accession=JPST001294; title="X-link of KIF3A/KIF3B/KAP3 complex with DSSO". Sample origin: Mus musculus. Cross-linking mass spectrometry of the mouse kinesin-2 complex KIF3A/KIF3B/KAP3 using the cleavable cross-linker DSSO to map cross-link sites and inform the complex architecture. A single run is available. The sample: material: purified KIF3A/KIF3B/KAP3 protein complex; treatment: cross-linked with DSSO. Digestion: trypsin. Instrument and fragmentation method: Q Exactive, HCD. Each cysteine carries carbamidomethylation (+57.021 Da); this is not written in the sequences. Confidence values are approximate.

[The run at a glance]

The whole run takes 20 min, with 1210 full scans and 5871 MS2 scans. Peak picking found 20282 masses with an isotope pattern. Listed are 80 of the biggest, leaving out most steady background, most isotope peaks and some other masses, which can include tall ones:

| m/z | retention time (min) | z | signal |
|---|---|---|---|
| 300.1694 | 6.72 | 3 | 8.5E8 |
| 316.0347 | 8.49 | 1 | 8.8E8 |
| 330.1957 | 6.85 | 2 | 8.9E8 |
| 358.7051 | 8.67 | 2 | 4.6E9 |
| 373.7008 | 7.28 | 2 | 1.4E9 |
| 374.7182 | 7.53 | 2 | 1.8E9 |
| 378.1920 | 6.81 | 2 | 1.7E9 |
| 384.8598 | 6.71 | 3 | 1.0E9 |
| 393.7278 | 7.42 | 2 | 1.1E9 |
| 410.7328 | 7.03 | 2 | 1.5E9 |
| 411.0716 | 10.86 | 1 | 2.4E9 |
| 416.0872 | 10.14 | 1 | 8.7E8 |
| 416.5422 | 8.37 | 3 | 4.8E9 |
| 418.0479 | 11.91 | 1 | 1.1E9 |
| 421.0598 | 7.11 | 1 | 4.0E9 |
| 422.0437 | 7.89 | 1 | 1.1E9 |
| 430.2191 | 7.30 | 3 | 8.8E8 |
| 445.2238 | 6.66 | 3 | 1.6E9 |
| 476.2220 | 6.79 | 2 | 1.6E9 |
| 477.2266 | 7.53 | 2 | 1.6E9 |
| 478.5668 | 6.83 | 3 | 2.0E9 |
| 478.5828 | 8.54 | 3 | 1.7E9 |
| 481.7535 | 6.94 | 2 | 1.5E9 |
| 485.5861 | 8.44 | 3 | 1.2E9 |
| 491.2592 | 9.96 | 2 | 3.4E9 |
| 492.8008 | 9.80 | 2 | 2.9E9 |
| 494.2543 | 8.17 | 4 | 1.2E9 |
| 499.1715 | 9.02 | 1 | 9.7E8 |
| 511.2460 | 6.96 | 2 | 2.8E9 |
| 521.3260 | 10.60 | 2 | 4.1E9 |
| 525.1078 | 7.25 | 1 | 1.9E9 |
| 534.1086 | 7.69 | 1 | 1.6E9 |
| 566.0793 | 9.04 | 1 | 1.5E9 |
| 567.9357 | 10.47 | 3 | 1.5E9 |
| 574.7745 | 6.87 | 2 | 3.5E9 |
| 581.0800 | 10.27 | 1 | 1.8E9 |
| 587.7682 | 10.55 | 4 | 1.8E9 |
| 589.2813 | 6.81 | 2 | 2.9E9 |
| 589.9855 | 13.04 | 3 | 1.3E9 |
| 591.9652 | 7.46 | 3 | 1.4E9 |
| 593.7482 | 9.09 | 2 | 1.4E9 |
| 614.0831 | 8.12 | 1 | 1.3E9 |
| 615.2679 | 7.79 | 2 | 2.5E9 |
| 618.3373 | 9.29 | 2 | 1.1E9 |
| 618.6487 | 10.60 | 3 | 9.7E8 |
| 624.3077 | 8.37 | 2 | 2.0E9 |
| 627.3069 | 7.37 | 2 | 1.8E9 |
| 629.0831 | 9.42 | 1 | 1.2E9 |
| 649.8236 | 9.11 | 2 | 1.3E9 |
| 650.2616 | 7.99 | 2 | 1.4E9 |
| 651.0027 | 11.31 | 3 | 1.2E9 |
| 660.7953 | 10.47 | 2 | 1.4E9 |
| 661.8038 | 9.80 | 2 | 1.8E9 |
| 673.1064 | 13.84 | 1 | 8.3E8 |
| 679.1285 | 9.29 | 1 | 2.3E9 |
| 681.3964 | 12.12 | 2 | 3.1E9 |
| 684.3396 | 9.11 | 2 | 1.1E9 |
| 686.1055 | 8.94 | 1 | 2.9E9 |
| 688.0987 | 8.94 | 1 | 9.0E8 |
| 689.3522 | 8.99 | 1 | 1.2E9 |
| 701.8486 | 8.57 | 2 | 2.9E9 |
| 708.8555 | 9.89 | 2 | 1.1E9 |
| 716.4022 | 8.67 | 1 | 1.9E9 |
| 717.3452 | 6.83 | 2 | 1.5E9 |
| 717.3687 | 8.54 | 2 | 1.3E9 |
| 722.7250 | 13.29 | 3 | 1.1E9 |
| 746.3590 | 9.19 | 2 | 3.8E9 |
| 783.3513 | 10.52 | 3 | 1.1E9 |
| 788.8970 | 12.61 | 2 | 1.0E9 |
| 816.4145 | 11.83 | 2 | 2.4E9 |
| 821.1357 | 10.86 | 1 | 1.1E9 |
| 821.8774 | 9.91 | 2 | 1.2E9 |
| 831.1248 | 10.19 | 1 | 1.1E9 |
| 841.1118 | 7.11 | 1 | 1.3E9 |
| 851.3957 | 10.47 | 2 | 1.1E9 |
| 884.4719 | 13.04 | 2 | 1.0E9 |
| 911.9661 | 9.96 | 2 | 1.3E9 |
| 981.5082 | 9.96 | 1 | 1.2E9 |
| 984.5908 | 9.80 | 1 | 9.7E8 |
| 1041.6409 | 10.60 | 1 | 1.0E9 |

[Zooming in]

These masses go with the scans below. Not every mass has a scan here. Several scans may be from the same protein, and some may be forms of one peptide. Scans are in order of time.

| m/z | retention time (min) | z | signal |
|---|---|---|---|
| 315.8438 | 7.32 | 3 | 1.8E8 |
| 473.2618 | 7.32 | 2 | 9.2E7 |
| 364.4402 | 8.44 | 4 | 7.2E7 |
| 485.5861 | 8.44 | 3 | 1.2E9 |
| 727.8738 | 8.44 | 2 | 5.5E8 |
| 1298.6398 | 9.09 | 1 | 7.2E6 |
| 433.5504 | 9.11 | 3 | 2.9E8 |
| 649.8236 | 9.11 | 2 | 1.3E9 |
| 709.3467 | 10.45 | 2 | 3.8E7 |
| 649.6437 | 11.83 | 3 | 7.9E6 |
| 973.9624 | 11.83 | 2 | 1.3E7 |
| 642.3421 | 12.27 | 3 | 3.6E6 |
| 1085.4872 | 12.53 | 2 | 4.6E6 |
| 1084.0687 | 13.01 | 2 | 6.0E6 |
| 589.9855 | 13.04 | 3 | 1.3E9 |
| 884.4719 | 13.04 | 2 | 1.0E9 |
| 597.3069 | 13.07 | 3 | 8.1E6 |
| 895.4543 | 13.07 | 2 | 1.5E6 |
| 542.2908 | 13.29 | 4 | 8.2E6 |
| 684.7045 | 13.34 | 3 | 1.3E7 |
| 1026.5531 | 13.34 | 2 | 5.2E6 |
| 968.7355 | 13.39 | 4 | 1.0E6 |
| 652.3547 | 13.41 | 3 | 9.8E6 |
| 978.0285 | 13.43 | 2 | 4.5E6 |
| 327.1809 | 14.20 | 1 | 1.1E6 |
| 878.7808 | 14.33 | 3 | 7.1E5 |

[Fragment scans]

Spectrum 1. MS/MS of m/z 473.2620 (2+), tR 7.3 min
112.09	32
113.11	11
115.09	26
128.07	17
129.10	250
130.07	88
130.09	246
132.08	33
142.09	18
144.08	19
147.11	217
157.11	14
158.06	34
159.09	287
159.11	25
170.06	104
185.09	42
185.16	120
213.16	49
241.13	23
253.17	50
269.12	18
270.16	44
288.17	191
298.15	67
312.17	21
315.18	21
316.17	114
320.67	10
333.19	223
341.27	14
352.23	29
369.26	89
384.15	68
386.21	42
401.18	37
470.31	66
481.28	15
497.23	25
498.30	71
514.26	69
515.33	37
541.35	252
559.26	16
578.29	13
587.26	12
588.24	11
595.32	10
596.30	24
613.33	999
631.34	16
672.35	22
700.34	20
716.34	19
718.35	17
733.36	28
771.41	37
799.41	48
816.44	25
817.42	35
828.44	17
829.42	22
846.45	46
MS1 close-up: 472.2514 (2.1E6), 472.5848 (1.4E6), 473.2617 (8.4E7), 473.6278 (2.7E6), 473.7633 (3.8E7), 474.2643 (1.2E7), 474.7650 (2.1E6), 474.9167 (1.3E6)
Ions assigned: [(147.11, "y1"), (333.19, "y2"), (733.36, "y5"), (846.45, "y6"), (213.16, "b2"), (369.26, "b3"), (498.30, "b4"), (613.33, "b5"), (799.41, "b6"), (129.10, "y1-H2O"), (130.09, "y1-NH3"), (315.18, "y2-H2O"), (316.17, "y2-NH3"), (716.34, "y5-NH3"), (828.44, "y6-H2O"), (829.42, "y6-NH3"), (352.23, "b3-NH3"), (481.28, "b4-NH3"), (595.32, "b5-H2O"), (596.30, "b5-NH3"), (185.16, "a2"), (341.27, "a3"), (470.31, "a4"), (771.41, "a6"), (401.18, "int. RED"), (514.26, "int. LRED"), (587.26, "int. REDW"), (112.09, "R-NH3 immonium"), (159.09, "W immonium")]
Possible identities: {"VLREDWK": 0.98}
Protein: Kinesin-associated protein 3 (Kifap3, P70188)

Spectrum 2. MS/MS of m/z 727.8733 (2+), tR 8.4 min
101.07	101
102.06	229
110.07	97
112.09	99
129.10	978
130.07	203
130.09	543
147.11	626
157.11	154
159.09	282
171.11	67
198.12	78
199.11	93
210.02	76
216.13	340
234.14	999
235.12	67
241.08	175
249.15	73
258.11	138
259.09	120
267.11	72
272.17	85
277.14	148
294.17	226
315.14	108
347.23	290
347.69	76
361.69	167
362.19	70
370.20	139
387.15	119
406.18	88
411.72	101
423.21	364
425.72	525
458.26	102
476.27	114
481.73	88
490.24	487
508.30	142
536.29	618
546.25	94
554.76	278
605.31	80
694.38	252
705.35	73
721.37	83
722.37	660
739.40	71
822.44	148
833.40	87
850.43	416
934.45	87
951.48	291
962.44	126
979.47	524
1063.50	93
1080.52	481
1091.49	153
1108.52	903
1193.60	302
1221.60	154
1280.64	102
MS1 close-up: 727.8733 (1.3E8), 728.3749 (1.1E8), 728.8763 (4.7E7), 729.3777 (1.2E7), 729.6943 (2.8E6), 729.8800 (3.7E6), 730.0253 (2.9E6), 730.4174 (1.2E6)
Ions assigned: [(147.11, "y1"), (234.14, "y2"), (347.23, "y3"), (476.27, "y4"), (605.31, "y5"), (294.17, "b2"), (423.21, "b3"), (536.29, "b4"), (722.37, "b5"), (361.69, "b5^2"), (850.43, "b6"), (425.72, "b6^2"), (979.47, "b7"), (490.24, "b7^2"), (1108.52, "b8"), (554.76, "b8^2"), (1221.60, "b9"), (129.10, "y1-H2O"), (130.09, "y1-NH3"), (216.13, "y2-H2O"), (458.26, "y4-H2O"), (1280.64, "y10-H2O"), (277.14, "b2-NH3"), (406.18, "b3-NH3"), (705.35, "b5-NH3"), (833.40, "b6-NH3"), (962.44, "b7-NH3"), (481.73, "b7-NH3^2"), (1091.49, "b8-NH3"), (546.25, "b8-NH3^2"), (508.30, "a4"), (694.38, "a5"), (822.44, "a6"), (951.48, "a7"), (1080.52, "a8"), (1193.60, "a9"), (241.08, "int. EE-H2O"), (258.11, "int. QE"), (259.09, "int. EE"), (267.11, "int. HE"), (315.14, "int. WQ"), (387.15, "int. QEE"), (101.07, "Q immonium"), (102.06, "E immonium"), (110.07, "H immonium"), (112.09, "R-NH3 immonium"), (159.09, "W immonium")]
Possible identities: {"RHELWQEELSK": 0.99}
Protein: Kinesin-associated protein 3 (Kifap3, P70188)

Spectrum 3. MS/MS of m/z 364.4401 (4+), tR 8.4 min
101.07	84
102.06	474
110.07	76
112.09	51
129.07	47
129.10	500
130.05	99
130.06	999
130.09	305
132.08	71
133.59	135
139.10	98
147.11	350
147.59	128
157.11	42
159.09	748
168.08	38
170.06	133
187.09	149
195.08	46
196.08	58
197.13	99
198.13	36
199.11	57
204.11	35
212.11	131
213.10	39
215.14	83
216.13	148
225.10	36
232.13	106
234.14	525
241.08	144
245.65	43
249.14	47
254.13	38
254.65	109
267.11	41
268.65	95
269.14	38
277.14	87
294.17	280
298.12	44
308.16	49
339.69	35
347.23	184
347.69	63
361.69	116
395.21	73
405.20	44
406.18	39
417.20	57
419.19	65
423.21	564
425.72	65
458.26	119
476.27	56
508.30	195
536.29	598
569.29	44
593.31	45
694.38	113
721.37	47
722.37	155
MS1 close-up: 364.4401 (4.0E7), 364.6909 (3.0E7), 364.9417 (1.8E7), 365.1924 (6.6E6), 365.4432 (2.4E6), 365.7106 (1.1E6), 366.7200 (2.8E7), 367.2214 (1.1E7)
The same neutral mass as scan 2, in a different charge state and at about the same time. Recurring here: scan 2's b4, b5, b5^2, b6^2, y1, y2, y3 and y4.
Ions assigned: [(147.11, "y1"), (234.14, "y2"), (347.23, "y3"), (476.27, "y4"), (294.17, "b2"), (147.59, "b2^2"), (423.21, "b3"), (212.11, "b3^2"), (536.29, "b4"), (268.65, "b4^2"), (722.37, "b5"), (361.69, "b5^2"), (425.72, "b6^2"), (129.10, "y1-H2O"), (130.09, "y1-NH3"), (216.13, "y2-H2O"), (458.26, "y4-H2O"), (277.14, "b2-NH3"), (405.20, "b3-H2O"), (406.18, "b3-NH3"), (417.20, "b6-NH3^2"), (395.21, "a3"), (508.30, "a4"), (694.38, "a5"), (267.11, "int. HE"), (101.07, "Q immonium"), (102.06, "E immonium"), (110.07, "H immonium"), (112.09, "R-NH3 immonium"), (159.09, "W immonium")]
Possible identities: {"RHELWQEELSK": 0.99}
Protein: Kinesin-associated protein 3 (Kifap3, P70188)

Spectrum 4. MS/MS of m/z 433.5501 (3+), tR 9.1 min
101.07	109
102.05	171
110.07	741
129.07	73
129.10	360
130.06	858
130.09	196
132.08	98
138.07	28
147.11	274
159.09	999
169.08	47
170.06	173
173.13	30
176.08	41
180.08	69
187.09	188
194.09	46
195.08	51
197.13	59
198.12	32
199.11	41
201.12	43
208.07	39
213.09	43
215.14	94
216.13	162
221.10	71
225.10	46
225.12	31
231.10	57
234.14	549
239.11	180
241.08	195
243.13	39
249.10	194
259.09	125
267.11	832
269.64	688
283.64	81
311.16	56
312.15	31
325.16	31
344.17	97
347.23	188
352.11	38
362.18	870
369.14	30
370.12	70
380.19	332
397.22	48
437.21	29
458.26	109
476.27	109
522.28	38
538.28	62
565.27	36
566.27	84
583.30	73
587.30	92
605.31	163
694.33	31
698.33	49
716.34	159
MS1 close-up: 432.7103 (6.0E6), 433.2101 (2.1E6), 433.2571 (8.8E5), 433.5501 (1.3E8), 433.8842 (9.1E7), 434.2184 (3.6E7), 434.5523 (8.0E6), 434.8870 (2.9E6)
Against scan 3, this peptide measures about 156.10 Da lighter. The peaks in common include scan 3's y1, y2, y3 and y4. Shifted by that mass, divided by the ion's charge: that scan's b3 to 267.11 (b2 here), b4 to 380.19 (b3 here), b5 to 566.27 (b4 here), b5^2 to 283.64 (b4^2 here).
Ions assigned: [(147.11, "y1"), (234.14, "y2"), (347.23, "y3"), (476.27, "y4"), (605.31, "y5"), (267.11, "b2"), (380.19, "b3"), (566.27, "b4"), (283.64, "b4^2"), (694.33, "b5"), (129.10, "y1-H2O"), (130.09, "y1-NH3"), (216.13, "y2-H2O"), (458.26, "y4-H2O"), (587.30, "y5-H2O"), (716.34, "y6-NH3"), (249.10, "b2-H2O"), (362.18, "b3-H2O"), (239.11, "a2"), (538.28, "a4"), (173.13, "int. LS-CO"), (201.12, "int. LS"), (215.14, "int. EL-CO"), (225.12, "int. EL-H2O"), (231.10, "int. EE-CO"), (241.08, "int. EE-H2O"), (243.13, "int. EL"), (259.09, "int. EE"), (101.07, "Q immonium"), (102.05, "E immonium"), (110.07, "H immonium"), (159.09, "W immonium")]
Possible identities: {"HELWQEELSK": 0.99}
Protein: Kinesin-associated protein 3 (Kifap3, P70188)

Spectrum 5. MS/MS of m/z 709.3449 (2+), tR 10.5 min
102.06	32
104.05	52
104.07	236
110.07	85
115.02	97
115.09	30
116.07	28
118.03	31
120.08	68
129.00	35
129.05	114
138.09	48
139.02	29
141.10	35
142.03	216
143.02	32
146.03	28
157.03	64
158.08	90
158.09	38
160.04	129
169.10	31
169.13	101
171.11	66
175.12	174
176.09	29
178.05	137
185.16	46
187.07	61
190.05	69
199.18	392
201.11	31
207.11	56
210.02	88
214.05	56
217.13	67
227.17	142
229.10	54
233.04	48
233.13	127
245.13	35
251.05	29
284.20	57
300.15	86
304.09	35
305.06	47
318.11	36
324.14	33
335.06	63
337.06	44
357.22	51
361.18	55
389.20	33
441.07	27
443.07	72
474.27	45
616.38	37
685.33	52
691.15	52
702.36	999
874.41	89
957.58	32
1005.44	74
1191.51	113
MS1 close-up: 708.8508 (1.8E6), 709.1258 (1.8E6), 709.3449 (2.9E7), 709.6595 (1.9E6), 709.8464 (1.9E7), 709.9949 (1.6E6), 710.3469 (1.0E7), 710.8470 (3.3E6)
Ions assigned: [(175.12, "y1"), (361.18, "y3"), (474.27, "y4"), (702.36, "y6"), (874.41, "y8"), (1005.44, "y9"), (1191.51, "y11"), (227.17, "b2"), (284.20, "b3"), (158.09, "y1-NH3"), (685.33, "y6-NH3"), (199.18, "a2"), (171.11, "int. LG"), (187.07, "int. GE"), (201.11, "int. PM-CO"), (229.10, "int. PM"), (300.15, "int. LGE"), (304.09, "int. MGD"), (318.11, "int. GEM"), (102.06, "E immonium"), (104.05, "M immonium")]
Possible identities: {"ILGEMGDPMLGER": 0.99}
Protein: Kinesin-associated protein 3 (Kifap3, P70188)

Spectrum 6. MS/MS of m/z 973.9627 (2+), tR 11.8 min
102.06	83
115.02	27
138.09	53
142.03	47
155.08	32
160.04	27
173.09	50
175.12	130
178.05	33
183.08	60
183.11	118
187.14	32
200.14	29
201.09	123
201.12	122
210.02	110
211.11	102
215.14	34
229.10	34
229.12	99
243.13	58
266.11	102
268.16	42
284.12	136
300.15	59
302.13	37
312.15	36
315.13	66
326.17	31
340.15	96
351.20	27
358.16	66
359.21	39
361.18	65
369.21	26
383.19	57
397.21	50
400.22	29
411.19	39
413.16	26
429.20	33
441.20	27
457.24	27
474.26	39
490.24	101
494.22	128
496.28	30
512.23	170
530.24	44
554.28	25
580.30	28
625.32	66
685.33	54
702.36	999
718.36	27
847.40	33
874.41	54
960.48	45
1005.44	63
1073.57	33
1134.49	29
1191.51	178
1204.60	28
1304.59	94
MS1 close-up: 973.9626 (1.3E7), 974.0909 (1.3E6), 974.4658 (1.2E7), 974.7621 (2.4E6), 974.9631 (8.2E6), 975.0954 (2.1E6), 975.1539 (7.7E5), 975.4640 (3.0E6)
Compared with scan 5, this peptide measures about 529.24 Da heavier. Recurring here: scan 5's y1, y3, y4, y6, y8, y9 and y11.
Ions assigned: [(175.12, "y1"), (361.18, "y3"), (474.26, "y4"), (702.36, "y6"), (874.41, "y8"), (1005.44, "y9"), (1134.49, "y10"), (1191.51, "y11"), (1304.59, "y12"), (229.12, "b2"), (358.16, "b3"), (429.20, "b4"), (530.24, "b5"), (457.24, "y4-NH3"), (685.33, "y6-NH3"), (494.22, "y9-H2O^2"), (211.11, "b2-H2O"), (340.15, "b3-H2O"), (411.19, "b4-H2O"), (512.23, "b5-H2O"), (625.32, "b6-H2O"), (102.06, "a1"), (201.12, "a2"), (155.08, "int. AT-H2O"), (173.09, "int. AT"), (183.08, "int. EA-H2O"), (187.14, "int. TI-CO"), (201.09, "int. EA"), (215.14, "int. TI"), (229.10, "int. PM"), (284.12, "int. EAT-H2O"), (300.15, "int. VEA"), (302.13, "int. EAT")]
Possible identities: {"EVEATILGEMGDPMLGER": 0.99}
Protein: Kinesin-associated protein 3 (Kifap3, P70188)

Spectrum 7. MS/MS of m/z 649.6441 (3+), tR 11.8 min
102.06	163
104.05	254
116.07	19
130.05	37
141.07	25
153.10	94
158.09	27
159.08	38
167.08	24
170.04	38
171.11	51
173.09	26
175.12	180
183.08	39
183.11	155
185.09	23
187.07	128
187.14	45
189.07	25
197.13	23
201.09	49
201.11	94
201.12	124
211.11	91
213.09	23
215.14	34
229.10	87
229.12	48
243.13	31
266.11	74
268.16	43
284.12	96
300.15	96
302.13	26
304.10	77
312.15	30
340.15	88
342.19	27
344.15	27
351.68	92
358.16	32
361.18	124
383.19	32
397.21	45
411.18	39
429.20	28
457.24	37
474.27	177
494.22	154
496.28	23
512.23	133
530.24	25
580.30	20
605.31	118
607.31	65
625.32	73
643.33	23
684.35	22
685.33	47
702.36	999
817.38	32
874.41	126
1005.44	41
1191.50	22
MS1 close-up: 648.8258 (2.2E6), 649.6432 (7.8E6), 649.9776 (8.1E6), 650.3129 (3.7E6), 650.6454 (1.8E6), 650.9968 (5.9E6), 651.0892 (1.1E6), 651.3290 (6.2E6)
Same neutral mass as scan 6, at another charge and at about the same time. The peaks in common include that scan's b5, y1, y3, y4, y6, y8, y9 and y11.
Ions assigned: [(175.12, "y1"), (361.18, "y3"), (474.27, "y4"), (605.31, "y5"), (702.36, "y6"), (351.68, "y6^2"), (817.38, "y7"), (874.41, "y8"), (1005.44, "y9"), (1191.50, "y11"), (229.12, "b2"), (358.16, "b3"), (429.20, "b4"), (530.24, "b5"), (643.33, "b6"), (158.09, "y1-NH3"), (344.15, "y3-NH3"), (457.24, "y4-NH3"), (684.35, "y6-H2O"), (685.33, "y6-NH3"), (494.22, "y9-H2O^2"), (211.11, "b2-H2O"), (340.15, "b3-H2O"), (411.18, "b4-H2O"), (512.23, "b5-H2O"), (625.32, "b6-H2O"), (102.06, "a1"), (201.12, "a2"), (159.08, "int. GE-CO"), (171.11, "int. LG"), (173.09, "int. AT"), (183.08, "int. EA-H2O"), (185.09, "int. DP-CO"), (187.07, "int. GE"), (187.14, "int. TI-CO"), (189.07, "int. MG"), (197.13, "int. TI-H2O"), (201.09, "int. EA"), (201.11, "int. PM-CO"), (213.09, "int. DP"), (215.14, "int. TI"), (229.10, "int. PM"), (300.15, "int. VEA"), (304.10, "int. MGD"), (342.19, "int. PML"), (104.05, "M immonium")]
Possible identities: {"EVEATILGEMGDPMLGER": 0.99}
Protein: Kinesin-associated protein 3 (Kifap3, P70188)

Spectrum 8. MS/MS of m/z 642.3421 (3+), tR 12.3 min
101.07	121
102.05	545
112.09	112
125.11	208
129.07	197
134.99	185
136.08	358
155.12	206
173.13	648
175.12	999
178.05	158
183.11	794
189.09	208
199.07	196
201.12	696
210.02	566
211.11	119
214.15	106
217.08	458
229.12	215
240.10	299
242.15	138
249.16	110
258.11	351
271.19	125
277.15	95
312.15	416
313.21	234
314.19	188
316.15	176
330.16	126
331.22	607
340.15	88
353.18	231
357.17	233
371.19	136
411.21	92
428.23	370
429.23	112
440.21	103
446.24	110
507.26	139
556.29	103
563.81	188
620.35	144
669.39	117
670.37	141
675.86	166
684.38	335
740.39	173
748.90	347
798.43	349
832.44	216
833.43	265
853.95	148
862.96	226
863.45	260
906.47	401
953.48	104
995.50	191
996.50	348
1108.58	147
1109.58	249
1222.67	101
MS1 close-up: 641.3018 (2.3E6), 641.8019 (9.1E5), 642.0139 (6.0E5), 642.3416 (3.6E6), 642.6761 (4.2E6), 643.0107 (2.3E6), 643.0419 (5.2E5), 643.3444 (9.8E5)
Ions assigned: [(175.12, "y1"), (331.22, "y2"), (446.24, "y3"), (507.26, "y7^2"), (563.81, "y8^2"), (620.35, "y9^2"), (684.38, "y10^2"), (748.90, "y11^2"), (798.43, "y12^2"), (862.96, "y13^2"), (906.47, "y14^2"), (201.12, "b2"), (330.16, "b3"), (429.23, "b4"), (313.21, "y2-H2O"), (314.19, "y2-NH3"), (556.29, "y4-H2O"), (670.37, "y5-NH3"), (833.43, "y6-NH3"), (996.50, "y7-NH3"), (1109.58, "y8-NH3"), (1222.67, "y9-NH3"), (675.86, "y10-NH3^2"), (740.39, "y11-NH3^2"), (853.95, "y13-H2O^2"), (183.11, "b2-H2O"), (312.15, "b3-H2O"), (173.13, "a2"), (189.09, "int. SE-CO"), (199.07, "int. SE-H2O"), (211.11, "int. EV-H2O"), (217.08, "int. SE"), (229.12, "int. EV"), (240.10, "int. EQ-H2O"), (249.16, "int. LY-CO"), (258.11, "int. EQ"), (277.15, "int. LY"), (316.15, "int. SEV"), (353.18, "int. EQL-H2O"), (357.17, "int. VEQ"), (371.19, "int. EQL"), (101.07, "Q immonium"), (102.05, "E immonium"), (112.09, "R-NH3 immonium"), (136.08, "Y immonium"), (863.45, "y13^2 M+1")]
Possible identities: {"LSEVEQLLYYLQN[Deamidated]RR": 0.98}
Protein: Kinesin-associated protein 3 (Kifap3, P70188)

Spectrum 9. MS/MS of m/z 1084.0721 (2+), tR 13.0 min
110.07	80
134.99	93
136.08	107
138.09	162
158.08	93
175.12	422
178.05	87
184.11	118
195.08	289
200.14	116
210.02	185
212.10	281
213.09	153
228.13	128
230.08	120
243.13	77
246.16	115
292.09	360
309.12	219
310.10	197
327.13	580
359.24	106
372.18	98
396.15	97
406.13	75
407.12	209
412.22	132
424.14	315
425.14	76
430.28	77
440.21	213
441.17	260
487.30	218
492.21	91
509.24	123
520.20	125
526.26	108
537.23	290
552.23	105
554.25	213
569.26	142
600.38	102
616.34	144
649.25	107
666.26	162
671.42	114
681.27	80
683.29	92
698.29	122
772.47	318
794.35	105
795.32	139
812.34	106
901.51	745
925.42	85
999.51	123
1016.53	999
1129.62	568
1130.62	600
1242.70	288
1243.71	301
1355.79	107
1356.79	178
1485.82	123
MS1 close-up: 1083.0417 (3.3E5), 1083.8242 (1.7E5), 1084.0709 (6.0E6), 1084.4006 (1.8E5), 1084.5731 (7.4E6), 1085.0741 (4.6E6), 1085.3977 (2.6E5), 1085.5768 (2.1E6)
Ions assigned: [(175.12, "y1"), (246.16, "y2"), (359.24, "y3"), (430.28, "y4"), (487.30, "y5"), (600.38, "y6"), (671.42, "y7"), (772.47, "y8"), (901.51, "y9"), (1016.53, "y10"), (1129.62, "y11"), (1242.70, "y12"), (1355.79, "y13"), (212.10, "b2"), (327.13, "b3"), (441.17, "b4"), (554.25, "b5"), (683.29, "b6"), (812.34, "b7"), (925.42, "b8"), (999.51, "y10-NH3"), (195.08, "b2-NH3"), (309.12, "b3-H2O"), (310.10, "b3-NH3"), (424.14, "b4-NH3"), (537.23, "b5-NH3"), (795.32, "b7-NH3"), (184.11, "a2"), (526.26, "a5"), (200.14, "int. NL-CO"), (213.09, "int. PD"), (228.13, "int. NL"), (230.08, "int. DN"), (243.13, "int. LE"), (372.18, "int. LEE"), (440.21, "int. PDNL"), (569.26, "int. PDNLE"), (698.29, "int. PDNLEE"), (1130.62, "y11 M+1"), (1243.71, "y12 M+1")]
Possible identities: {"NPDNLEELLLN[Deamidated]ETALGALAR": 0.90}
Protein: Kinesin-associated protein 3 (Kifap3, P70188)

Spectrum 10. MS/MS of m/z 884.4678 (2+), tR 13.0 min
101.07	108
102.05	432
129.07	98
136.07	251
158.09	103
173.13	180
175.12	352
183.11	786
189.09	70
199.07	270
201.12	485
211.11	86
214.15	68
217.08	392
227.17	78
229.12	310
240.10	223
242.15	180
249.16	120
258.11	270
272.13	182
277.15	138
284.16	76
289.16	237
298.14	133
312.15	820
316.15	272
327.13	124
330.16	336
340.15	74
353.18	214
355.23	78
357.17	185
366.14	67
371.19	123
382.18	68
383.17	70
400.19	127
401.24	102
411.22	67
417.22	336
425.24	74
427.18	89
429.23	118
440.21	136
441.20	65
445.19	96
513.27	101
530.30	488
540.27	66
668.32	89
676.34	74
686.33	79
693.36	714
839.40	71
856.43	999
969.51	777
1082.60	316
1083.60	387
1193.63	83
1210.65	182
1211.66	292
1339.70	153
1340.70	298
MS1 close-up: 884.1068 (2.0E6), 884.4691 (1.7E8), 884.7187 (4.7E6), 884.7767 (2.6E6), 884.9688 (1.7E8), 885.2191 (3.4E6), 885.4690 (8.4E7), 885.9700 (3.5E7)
Against scan 8, this peptide measures about 157.08 Da lighter. Shared peaks include that scan's b2, b3, b4 and y1. Shifted by that mass: that scan's y3 to 289.16 (y2 here).
Ions assigned: [(175.12, "y1"), (289.16, "y2"), (417.22, "y3"), (530.30, "y4"), (693.36, "y5"), (856.43, "y6"), (969.51, "y7"), (1082.60, "y8"), (1210.65, "y9"), (1339.70, "y10"), (201.12, "b2"), (330.16, "b3"), (429.23, "b4"), (686.33, "b6"), (158.09, "y1-NH3"), (272.13, "y2-NH3"), (400.19, "y3-NH3"), (513.27, "y4-NH3"), (676.34, "y5-NH3"), (839.40, "y6-NH3"), (1193.63, "y9-NH3"), (183.11, "b2-H2O"), (312.15, "b3-H2O"), (411.22, "b4-H2O"), (540.27, "b5-H2O"), (668.32, "b6-H2O"), (173.13, "a2"), (401.24, "a4"), (189.09, "int. SE-CO"), (199.07, "int. SE-H2O"), (211.11, "int. EV-H2O"), (214.15, "int. QL-CO"), (217.08, "int. SE"), (227.17, "int. LL"), (229.12, "int. EV"), (240.10, "int. EQ-H2O"), (242.15, "int. QL"), (249.16, "int. LY-CO"), (258.11, "int. EQ"), (277.15, "int. LY"), (298.14, "int. SEV-H2O"), (316.15, "int. SEV"), (327.13, "int. YY"), (353.18, "int. EQL-H2O"), (355.23, "int. QLL"), (357.17, "int. VEQ"), (371.19, "int. EQL"), (440.21, "int. LYY"), (445.19, "int. SEVE"), (101.07, "Q immonium"), (102.05, "E immonium"), (136.07, "Y immonium"), (1083.60, "y8 M+1")]
Possible identities: {"LSEVEQLLYYLQNR": 0.99}
Protein: Kinesin-associated protein 3 (Kifap3, P70188)

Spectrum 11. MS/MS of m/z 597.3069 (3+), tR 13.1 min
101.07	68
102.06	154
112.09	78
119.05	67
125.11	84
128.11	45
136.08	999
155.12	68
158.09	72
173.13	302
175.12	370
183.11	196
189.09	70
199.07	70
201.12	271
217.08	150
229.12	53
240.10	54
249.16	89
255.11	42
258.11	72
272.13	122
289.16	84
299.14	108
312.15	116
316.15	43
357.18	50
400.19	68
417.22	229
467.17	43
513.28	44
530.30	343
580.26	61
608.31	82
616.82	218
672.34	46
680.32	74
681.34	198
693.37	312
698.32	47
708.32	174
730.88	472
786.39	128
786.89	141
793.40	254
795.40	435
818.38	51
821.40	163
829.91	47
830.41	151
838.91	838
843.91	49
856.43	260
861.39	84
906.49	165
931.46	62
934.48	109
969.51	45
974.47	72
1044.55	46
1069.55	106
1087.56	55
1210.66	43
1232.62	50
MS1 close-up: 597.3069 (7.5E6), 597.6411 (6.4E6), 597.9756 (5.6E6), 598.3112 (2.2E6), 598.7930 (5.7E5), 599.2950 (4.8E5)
Against scan 10, this peptide measures about 21.98 Da heavier. The peaks in common include that scan's y1, y2, y3, y4, y5, y6, y7 and y9. Shifted by that mass: that scan's b6 to 708.32.
Ions assigned: [(175.12, "y1"), (289.16, "y2"), (417.22, "y3"), (530.30, "y4"), (693.37, "y5"), (856.43, "y6"), (969.51, "y7"), (1210.66, "y9"), (681.34, "y10^2"), (730.88, "y11^2"), (795.40, "y12^2"), (838.91, "y13^2"), (201.12, "b2"), (580.26, "b5"), (708.32, "b6"), (821.40, "b7"), (934.48, "b8"), (158.09, "y1-NH3"), (272.13, "y2-NH3"), (400.19, "y3-NH3"), (513.28, "y4-NH3"), (672.34, "y10-H2O^2"), (786.39, "y12-H2O^2"), (786.89, "y12-NH3^2"), (829.91, "y13-H2O^2"), (830.41, "y13-NH3^2"), (183.11, "b2-H2O"), (312.15, "b3-H2O"), (173.13, "a2"), (680.32, "a6"), (793.40, "a7"), (906.49, "a8"), (189.09, "int. SE-CO"), (199.07, "int. SE-H2O"), (217.08, "int. SE"), (229.12, "int. EV"), (316.15, "int. SEV"), (467.17, "int. SEVE[Cation:Na]"), (101.07, "Q immonium"), (102.06, "E immonium"), (112.09, "R-NH3 immonium"), (136.08, "Y immonium")]
Possible identities: {"LSEVEQLLYYLQNR + a sodium ion in place of a proton (+21.982 Da) (site open)": 0.90}
Protein: Kinesin-associated protein 3 (Kifap3, P70188)

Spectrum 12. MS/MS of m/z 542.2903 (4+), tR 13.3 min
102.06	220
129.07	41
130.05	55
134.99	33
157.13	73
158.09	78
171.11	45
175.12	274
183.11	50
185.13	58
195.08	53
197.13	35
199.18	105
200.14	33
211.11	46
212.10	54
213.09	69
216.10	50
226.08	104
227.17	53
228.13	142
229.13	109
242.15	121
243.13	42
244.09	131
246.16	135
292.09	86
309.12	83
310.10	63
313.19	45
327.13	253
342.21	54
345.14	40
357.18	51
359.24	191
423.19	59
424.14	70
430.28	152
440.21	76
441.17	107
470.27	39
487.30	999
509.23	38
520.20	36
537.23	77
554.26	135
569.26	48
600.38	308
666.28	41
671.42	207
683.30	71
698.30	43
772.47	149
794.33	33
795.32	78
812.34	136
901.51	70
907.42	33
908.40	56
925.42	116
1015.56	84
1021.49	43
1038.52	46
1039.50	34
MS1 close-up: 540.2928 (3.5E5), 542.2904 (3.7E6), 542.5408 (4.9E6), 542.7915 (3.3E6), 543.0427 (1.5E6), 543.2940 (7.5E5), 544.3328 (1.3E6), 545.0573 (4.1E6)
Against scan 9, the neutral mass is about 1.00 Da lighter. The peaks in common include scan 9's y2, y3, y4, y5, y6, y7, y8 and y9. Shifted by that mass: scan 9's y10 to 1015.56.
Ions assigned: [(175.12, "y1"), (246.16, "y2"), (359.24, "y3"), (430.28, "y4"), (487.30, "y5"), (600.38, "y6"), (671.42, "y7"), (772.47, "y8"), (901.51, "y9"), (1015.56, "y10"), (212.10, "b2"), (327.13, "b3"), (441.17, "b4"), (554.26, "b5"), (683.30, "b6"), (812.34, "b7"), (925.42, "b8"), (158.09, "y1-NH3"), (229.13, "y2-NH3"), (342.21, "y3-NH3"), (470.27, "y5-NH3"), (195.08, "b2-NH3"), (309.12, "b3-H2O"), (310.10, "b3-NH3"), (424.14, "b4-NH3"), (537.23, "b5-NH3"), (666.28, "b6-NH3"), (794.33, "b7-H2O"), (795.32, "b7-NH3"), (907.42, "b8-H2O"), (908.40, "b8-NH3"), (1021.49, "b9-NH3"), (129.07, "int. GA"), (157.13, "int. AL-CO"), (171.11, "int. LG"), (185.13, "int. AL"), (199.18, "int. LL-CO"), (200.14, "int. NL-CO"), (213.09, "int. PD"), (216.10, "int. NE-CO"), (226.08, "int. NE-H2O"), (227.17, "int. LL"), (228.13, "int. NL"), (242.15, "int. ALG"), (243.13, "int. LE"), (244.09, "int. NE"), (313.19, "int. ALGA"), (345.14, "int. NET"), (357.18, "int. NLE"), (440.21, "int. PDNL"), (569.26, "int. PDNLE"), (698.30, "int. PDNLEE"), (102.06, "E immonium")]
Possible identities: {"NPDNLEELLLNETALGALAR": 0.99}
Protein: Kinesin-associated protein 3 (Kifap3, P70188)

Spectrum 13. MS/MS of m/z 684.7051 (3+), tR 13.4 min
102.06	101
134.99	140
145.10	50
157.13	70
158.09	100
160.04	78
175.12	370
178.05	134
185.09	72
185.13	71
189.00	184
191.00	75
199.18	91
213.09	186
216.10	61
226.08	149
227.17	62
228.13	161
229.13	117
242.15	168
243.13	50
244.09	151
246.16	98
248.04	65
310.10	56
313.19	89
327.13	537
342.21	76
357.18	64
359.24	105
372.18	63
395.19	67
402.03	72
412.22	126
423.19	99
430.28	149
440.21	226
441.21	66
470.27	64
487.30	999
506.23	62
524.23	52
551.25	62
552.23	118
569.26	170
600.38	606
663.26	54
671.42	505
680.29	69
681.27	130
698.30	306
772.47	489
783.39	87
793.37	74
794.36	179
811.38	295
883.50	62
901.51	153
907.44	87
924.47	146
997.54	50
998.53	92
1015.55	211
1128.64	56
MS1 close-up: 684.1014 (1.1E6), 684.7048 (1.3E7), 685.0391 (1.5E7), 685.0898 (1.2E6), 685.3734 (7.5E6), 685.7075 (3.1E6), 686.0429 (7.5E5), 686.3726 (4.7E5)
Against scan 12, this peptide measures about 114.04 Da lighter. Shared peaks include scan 12's y3, y4, y5, y6, y7, y8, y9 and y10. Shifted by that mass: scan 12's b3 to 213.09 (b2 here), b4 to 327.13 (b3 here), b5 to 440.21 (b4 here), b6 to 569.26 (b5 here), b7 to 698.30 (b6 here).
Ions assigned: [(175.12, "y1"), (246.16, "y2"), (359.24, "y3"), (430.28, "y4"), (487.30, "y5"), (600.38, "y6"), (671.42, "y7"), (772.47, "y8"), (901.51, "y9"), (1015.55, "y10"), (1128.64, "y11"), (213.09, "b2"), (327.13, "b3"), (440.21, "b4"), (569.26, "b5"), (698.30, "b6"), (811.38, "b7"), (924.47, "b8"), (158.09, "y1-NH3"), (229.13, "y2-NH3"), (342.21, "y3-NH3"), (470.27, "y5-NH3"), (883.50, "y9-H2O"), (997.54, "y10-H2O"), (998.53, "y10-NH3"), (310.10, "b3-NH3"), (423.19, "b4-NH3"), (551.25, "b5-H2O"), (552.23, "b5-NH3"), (680.29, "b6-H2O"), (681.27, "b6-NH3"), (793.37, "b7-H2O"), (794.36, "b7-NH3"), (907.44, "b8-NH3"), (185.09, "a2"), (412.22, "a4"), (783.39, "a7"), (157.13, "int. AL-CO"), (185.13, "int. AL"), (199.18, "int. LL-CO"), (216.10, "int. NE-CO"), (226.08, "int. NE-H2O"), (227.17, "int. LL"), (228.13, "int. NL"), (242.15, "int. ALG"), (243.13, "int. LE"), (244.09, "int. NE"), (313.19, "int. ALGA"), (357.18, "int. NLE"), (372.18, "int. LEE"), (102.06, "E immonium")]
Possible identities: {"PDNLEELLLNETALGALAR": 0.99}
Protein: Kinesin-associated protein 3 (Kifap3, P70188)

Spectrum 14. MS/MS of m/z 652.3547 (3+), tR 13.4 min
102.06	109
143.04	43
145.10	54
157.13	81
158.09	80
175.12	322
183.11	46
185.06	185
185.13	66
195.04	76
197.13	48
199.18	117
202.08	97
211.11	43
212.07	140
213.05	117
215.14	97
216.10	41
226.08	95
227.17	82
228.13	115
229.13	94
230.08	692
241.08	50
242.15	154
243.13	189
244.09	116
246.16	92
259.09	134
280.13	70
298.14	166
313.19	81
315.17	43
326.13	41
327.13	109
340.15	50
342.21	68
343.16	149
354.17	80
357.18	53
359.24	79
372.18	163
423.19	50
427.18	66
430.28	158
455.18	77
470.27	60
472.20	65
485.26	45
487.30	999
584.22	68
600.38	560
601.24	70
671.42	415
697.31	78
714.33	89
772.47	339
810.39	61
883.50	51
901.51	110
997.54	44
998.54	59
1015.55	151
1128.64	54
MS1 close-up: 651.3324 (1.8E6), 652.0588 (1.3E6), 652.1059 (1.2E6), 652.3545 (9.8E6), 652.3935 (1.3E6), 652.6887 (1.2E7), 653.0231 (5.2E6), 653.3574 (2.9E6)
Compared with scan 13, this peptide measures about 97.05 Da lighter. Recurring here: that scan's y4, y5, y6, y7, y8, y9, y10 and y11. Shifted by that mass: that scan's b3 to 230.08 (b2 here), b4 to 343.16 (b3 here), b5 to 472.20 (b4 here), b6 to 601.24 (b5 here), b7 to 714.33 (b6 here).
Ions assigned: [(175.12, "y1"), (246.16, "y2"), (359.24, "y3"), (430.28, "y4"), (487.30, "y5"), (600.38, "y6"), (671.42, "y7"), (772.47, "y8"), (901.51, "y9"), (1015.55, "y10"), (1128.64, "y11"), (230.08, "b2"), (343.16, "b3"), (472.20, "b4"), (601.24, "b5"), (714.33, "b6"), (158.09, "y1-NH3"), (229.13, "y2-NH3"), (342.21, "y3-NH3"), (470.27, "y5-NH3"), (883.50, "y9-H2O"), (997.54, "y10-H2O"), (212.07, "b2-H2O"), (213.05, "b2-NH3"), (326.13, "b3-NH3"), (455.18, "b4-NH3"), (584.22, "b5-NH3"), (697.31, "b6-NH3"), (810.39, "b7-NH3"), (202.08, "a2"), (315.17, "a3"), (157.13, "int. AL-CO"), (185.13, "int. AL"), (199.18, "int. LL-CO"), (215.14, "int. LE-CO"), (216.10, "int. NE-CO"), (226.08, "int. NE-H2O"), (227.17, "int. LL"), (228.13, "int. NL"), (241.08, "int. EE-H2O"), (242.15, "int. ALG"), (243.13, "int. LE"), (244.09, "int. NE"), (259.09, "int. EE"), (313.19, "int. ALGA"), (354.17, "int. LEE-H2O"), (357.18, "int. NLE"), (372.18, "int. LEE"), (485.26, "int. LEEL"), (102.06, "E immonium")]
Possible identities: {"DNLEELLLNETALGALAR": 0.99}
Protein: Kinesin-associated protein 3 (Kifap3, P70188)

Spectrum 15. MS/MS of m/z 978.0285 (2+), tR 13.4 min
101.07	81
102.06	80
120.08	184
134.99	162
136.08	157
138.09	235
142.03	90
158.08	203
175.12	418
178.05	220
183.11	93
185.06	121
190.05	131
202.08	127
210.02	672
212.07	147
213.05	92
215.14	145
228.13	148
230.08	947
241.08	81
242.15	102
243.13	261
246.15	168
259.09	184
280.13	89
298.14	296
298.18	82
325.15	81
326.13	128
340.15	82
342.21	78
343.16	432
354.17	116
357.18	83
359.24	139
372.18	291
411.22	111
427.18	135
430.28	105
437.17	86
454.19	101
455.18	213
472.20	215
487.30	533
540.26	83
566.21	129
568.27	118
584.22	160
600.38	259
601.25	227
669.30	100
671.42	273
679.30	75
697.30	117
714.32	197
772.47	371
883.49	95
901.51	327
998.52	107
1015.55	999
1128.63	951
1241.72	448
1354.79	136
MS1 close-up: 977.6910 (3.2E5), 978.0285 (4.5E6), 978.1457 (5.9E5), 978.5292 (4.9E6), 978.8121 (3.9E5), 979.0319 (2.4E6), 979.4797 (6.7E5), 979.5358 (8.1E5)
The same neutral mass as scan 14, at another charge and at about the same time. The peaks in common include that scan's y4, y5, y6, y7, y8, y9, y10 and y11.
Ions assigned: [(175.12, "y1"), (246.15, "y2"), (359.24, "y3"), (430.28, "y4"), (487.30, "y5"), (600.38, "y6"), (671.42, "y7"), (772.47, "y8"), (901.51, "y9"), (1015.55, "y10"), (1128.63, "y11"), (1241.72, "y12"), (230.08, "b2"), (343.16, "b3"), (472.20, "b4"), (601.25, "b5"), (714.32, "b6"), (342.21, "y3-NH3"), (998.52, "y10-NH3"), (212.07, "b2-H2O"), (213.05, "b2-NH3"), (325.15, "b3-H2O"), (326.13, "b3-NH3"), (454.19, "b4-H2O"), (455.18, "b4-NH3"), (584.22, "b5-NH3"), (697.30, "b6-NH3"), (202.08, "a2"), (215.14, "int. LE-CO"), (228.13, "int. NL"), (241.08, "int. EE-H2O"), (242.15, "int. ALG"), (243.13, "int. LE"), (259.09, "int. EE"), (354.17, "int. LEE-H2O"), (357.18, "int. NLE"), (372.18, "int. LEE"), (102.06, "E immonium")]
Possible identities: {"DNLEELLLNETALGALAR": 0.99}
Protein: Kinesin-associated protein 3 (Kifap3, P70188)

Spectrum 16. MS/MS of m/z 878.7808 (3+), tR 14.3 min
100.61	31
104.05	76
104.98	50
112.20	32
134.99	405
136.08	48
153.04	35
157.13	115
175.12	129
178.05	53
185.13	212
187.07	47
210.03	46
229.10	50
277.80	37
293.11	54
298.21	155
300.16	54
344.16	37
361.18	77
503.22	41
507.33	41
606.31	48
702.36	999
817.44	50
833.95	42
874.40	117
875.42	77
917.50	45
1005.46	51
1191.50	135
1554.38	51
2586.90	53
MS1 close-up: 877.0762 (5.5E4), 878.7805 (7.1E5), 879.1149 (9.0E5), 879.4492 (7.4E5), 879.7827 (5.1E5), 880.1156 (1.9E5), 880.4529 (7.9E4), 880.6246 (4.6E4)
Compared with scan 6, this peptide measures about 687.41 Da heavier. Shared peaks include that scan's y1, y3, y6, y8, y9 and y11.
Ions assigned: [(175.12, "y1"), (361.18, "y3"), (702.36, "y6"), (874.40, "y8"), (1005.46, "y9"), (503.22, "y9^2"), (1191.50, "y11"), (185.13, "b2"), (298.21, "b3"), (817.44, "b7"), (507.33, "b5-H2O"), (157.13, "a2"), (187.07, "int. GE"), (229.10, "int. PM"), (293.11, "int. YE"), (300.16, "int. VEA"), (104.05, "M immonium"), (136.08, "Y immonium")]
Possible identities: {"ALIVQYEVEATILGEMGDPMLGER": 0.90}
Protein: Kinesin-associated protein 3 (Kifap3, P70188)

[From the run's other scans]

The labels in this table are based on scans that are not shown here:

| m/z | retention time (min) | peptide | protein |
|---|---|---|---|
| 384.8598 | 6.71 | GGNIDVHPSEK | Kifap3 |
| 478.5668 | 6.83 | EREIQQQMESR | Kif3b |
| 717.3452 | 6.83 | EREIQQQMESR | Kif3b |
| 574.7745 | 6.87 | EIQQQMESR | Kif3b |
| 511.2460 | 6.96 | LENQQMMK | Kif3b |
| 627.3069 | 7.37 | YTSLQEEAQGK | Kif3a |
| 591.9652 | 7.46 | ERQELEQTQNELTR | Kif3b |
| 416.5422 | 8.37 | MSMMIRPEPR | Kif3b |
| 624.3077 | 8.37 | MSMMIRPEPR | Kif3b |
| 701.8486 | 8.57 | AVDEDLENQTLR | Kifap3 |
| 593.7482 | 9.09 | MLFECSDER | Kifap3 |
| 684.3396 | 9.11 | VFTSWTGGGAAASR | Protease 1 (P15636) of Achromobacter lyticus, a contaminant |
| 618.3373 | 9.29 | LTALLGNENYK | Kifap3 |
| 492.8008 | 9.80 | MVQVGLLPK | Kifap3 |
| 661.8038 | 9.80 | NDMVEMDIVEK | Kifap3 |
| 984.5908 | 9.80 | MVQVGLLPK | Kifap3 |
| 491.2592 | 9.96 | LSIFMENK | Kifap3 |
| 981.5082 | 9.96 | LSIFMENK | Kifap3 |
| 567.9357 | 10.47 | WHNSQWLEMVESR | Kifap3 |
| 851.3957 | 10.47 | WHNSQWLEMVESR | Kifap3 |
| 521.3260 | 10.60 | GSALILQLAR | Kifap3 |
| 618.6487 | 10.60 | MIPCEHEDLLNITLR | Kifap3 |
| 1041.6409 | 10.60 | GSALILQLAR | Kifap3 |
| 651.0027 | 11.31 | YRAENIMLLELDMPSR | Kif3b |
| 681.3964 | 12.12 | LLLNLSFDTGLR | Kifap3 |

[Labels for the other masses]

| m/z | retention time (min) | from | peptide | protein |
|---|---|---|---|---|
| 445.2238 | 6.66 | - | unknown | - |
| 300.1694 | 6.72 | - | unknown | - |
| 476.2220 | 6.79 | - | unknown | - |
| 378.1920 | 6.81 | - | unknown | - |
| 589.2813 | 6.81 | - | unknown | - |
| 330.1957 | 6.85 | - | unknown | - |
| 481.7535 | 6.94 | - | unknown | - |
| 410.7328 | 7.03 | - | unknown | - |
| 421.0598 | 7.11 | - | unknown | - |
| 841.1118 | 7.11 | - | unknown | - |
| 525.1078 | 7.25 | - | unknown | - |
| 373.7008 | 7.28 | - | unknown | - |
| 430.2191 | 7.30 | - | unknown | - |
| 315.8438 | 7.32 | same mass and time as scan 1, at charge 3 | VLREDWK | Kifap3 |
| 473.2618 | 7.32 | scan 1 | VLREDWK | Kifap3 |
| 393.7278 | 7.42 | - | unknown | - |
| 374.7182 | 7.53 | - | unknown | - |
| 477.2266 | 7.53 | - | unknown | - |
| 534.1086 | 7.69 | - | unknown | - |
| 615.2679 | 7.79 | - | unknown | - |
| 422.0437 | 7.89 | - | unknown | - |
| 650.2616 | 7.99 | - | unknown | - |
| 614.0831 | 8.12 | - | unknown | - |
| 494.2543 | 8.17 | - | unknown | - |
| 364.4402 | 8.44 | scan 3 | RHELWQEELSK | Kifap3 |
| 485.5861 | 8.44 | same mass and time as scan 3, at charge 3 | RHELWQEELSK | Kifap3 |
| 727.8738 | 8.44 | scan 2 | RHELWQEELSK | Kifap3 |
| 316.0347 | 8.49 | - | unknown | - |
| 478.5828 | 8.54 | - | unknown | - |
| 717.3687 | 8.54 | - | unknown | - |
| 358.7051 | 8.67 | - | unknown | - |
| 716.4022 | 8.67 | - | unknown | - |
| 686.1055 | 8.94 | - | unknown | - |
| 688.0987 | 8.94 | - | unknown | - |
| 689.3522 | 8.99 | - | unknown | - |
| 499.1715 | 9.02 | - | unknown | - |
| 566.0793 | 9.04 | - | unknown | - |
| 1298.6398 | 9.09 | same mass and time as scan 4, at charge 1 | HELWQEELSK | Kifap3 |
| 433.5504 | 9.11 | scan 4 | HELWQEELSK | Kifap3 |
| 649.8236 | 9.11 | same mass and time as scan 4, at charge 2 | HELWQEELSK | Kifap3 |
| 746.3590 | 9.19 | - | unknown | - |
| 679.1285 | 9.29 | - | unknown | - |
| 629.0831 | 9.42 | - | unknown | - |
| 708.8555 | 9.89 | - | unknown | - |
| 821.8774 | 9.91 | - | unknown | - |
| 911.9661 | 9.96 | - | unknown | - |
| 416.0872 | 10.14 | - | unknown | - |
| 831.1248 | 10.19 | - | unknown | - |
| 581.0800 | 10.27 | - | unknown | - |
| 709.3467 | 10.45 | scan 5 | ILGEMGDPMLGER | Kifap3 |
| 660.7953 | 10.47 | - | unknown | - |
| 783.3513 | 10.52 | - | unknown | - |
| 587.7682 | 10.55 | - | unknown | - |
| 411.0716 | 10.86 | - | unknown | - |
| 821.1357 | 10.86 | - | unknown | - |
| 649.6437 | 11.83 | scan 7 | EVEATILGEMGDPMLGER | Kifap3 |
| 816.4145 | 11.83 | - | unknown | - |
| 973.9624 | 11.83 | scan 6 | EVEATILGEMGDPMLGER | Kifap3 |
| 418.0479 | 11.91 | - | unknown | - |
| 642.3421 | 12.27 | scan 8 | LSEVEQLLYYLQN[Deamidated]RR | Kifap3 |
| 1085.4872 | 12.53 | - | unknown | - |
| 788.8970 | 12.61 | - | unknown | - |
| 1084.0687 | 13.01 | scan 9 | NPDNLEELLLN[Deamidated]ETALGALAR | Kifap3 |
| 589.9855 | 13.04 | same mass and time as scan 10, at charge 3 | LSEVEQLLYYLQNR | Kifap3 |
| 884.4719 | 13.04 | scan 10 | LSEVEQLLYYLQNR | Kifap3 |
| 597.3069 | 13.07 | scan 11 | LSEVEQLLYYLQNR with a sodium ion in place of a proton (+21.982 Da); the site is not settled | Kifap3 |
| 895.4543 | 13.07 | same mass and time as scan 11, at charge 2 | LSEVEQLLYYLQNR with a sodium ion in place of a proton (+21.982 Da); the site is not settled | Kifap3 |
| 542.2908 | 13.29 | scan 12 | NPDNLEELLLNETALGALAR | Kifap3 |
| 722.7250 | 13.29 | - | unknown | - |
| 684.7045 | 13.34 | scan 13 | PDNLEELLLNETALGALAR | Kifap3 |
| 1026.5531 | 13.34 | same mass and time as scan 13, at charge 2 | PDNLEELLLNETALGALAR | Kifap3 |
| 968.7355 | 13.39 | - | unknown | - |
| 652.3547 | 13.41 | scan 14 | DNLEELLLNETALGALAR | Kifap3 |
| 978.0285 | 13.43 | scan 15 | DNLEELLLNETALGALAR | Kifap3 |
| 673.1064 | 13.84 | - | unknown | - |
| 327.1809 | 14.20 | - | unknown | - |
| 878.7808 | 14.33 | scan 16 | ALIVQYEVEATILGEMGDPMLGER | Kifap3 |

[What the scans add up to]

- Scans 1, 2, 3, 4, 5, 6, 7, 8, 9, 10, 11, 12, 13, 14, 15 and 16: 11 peptides of Kinesin-associated protein 3 (Kifap3, P70188). These scans cover residues 26-49, 86-100, 162-188 and 233-243 of its 793 residues.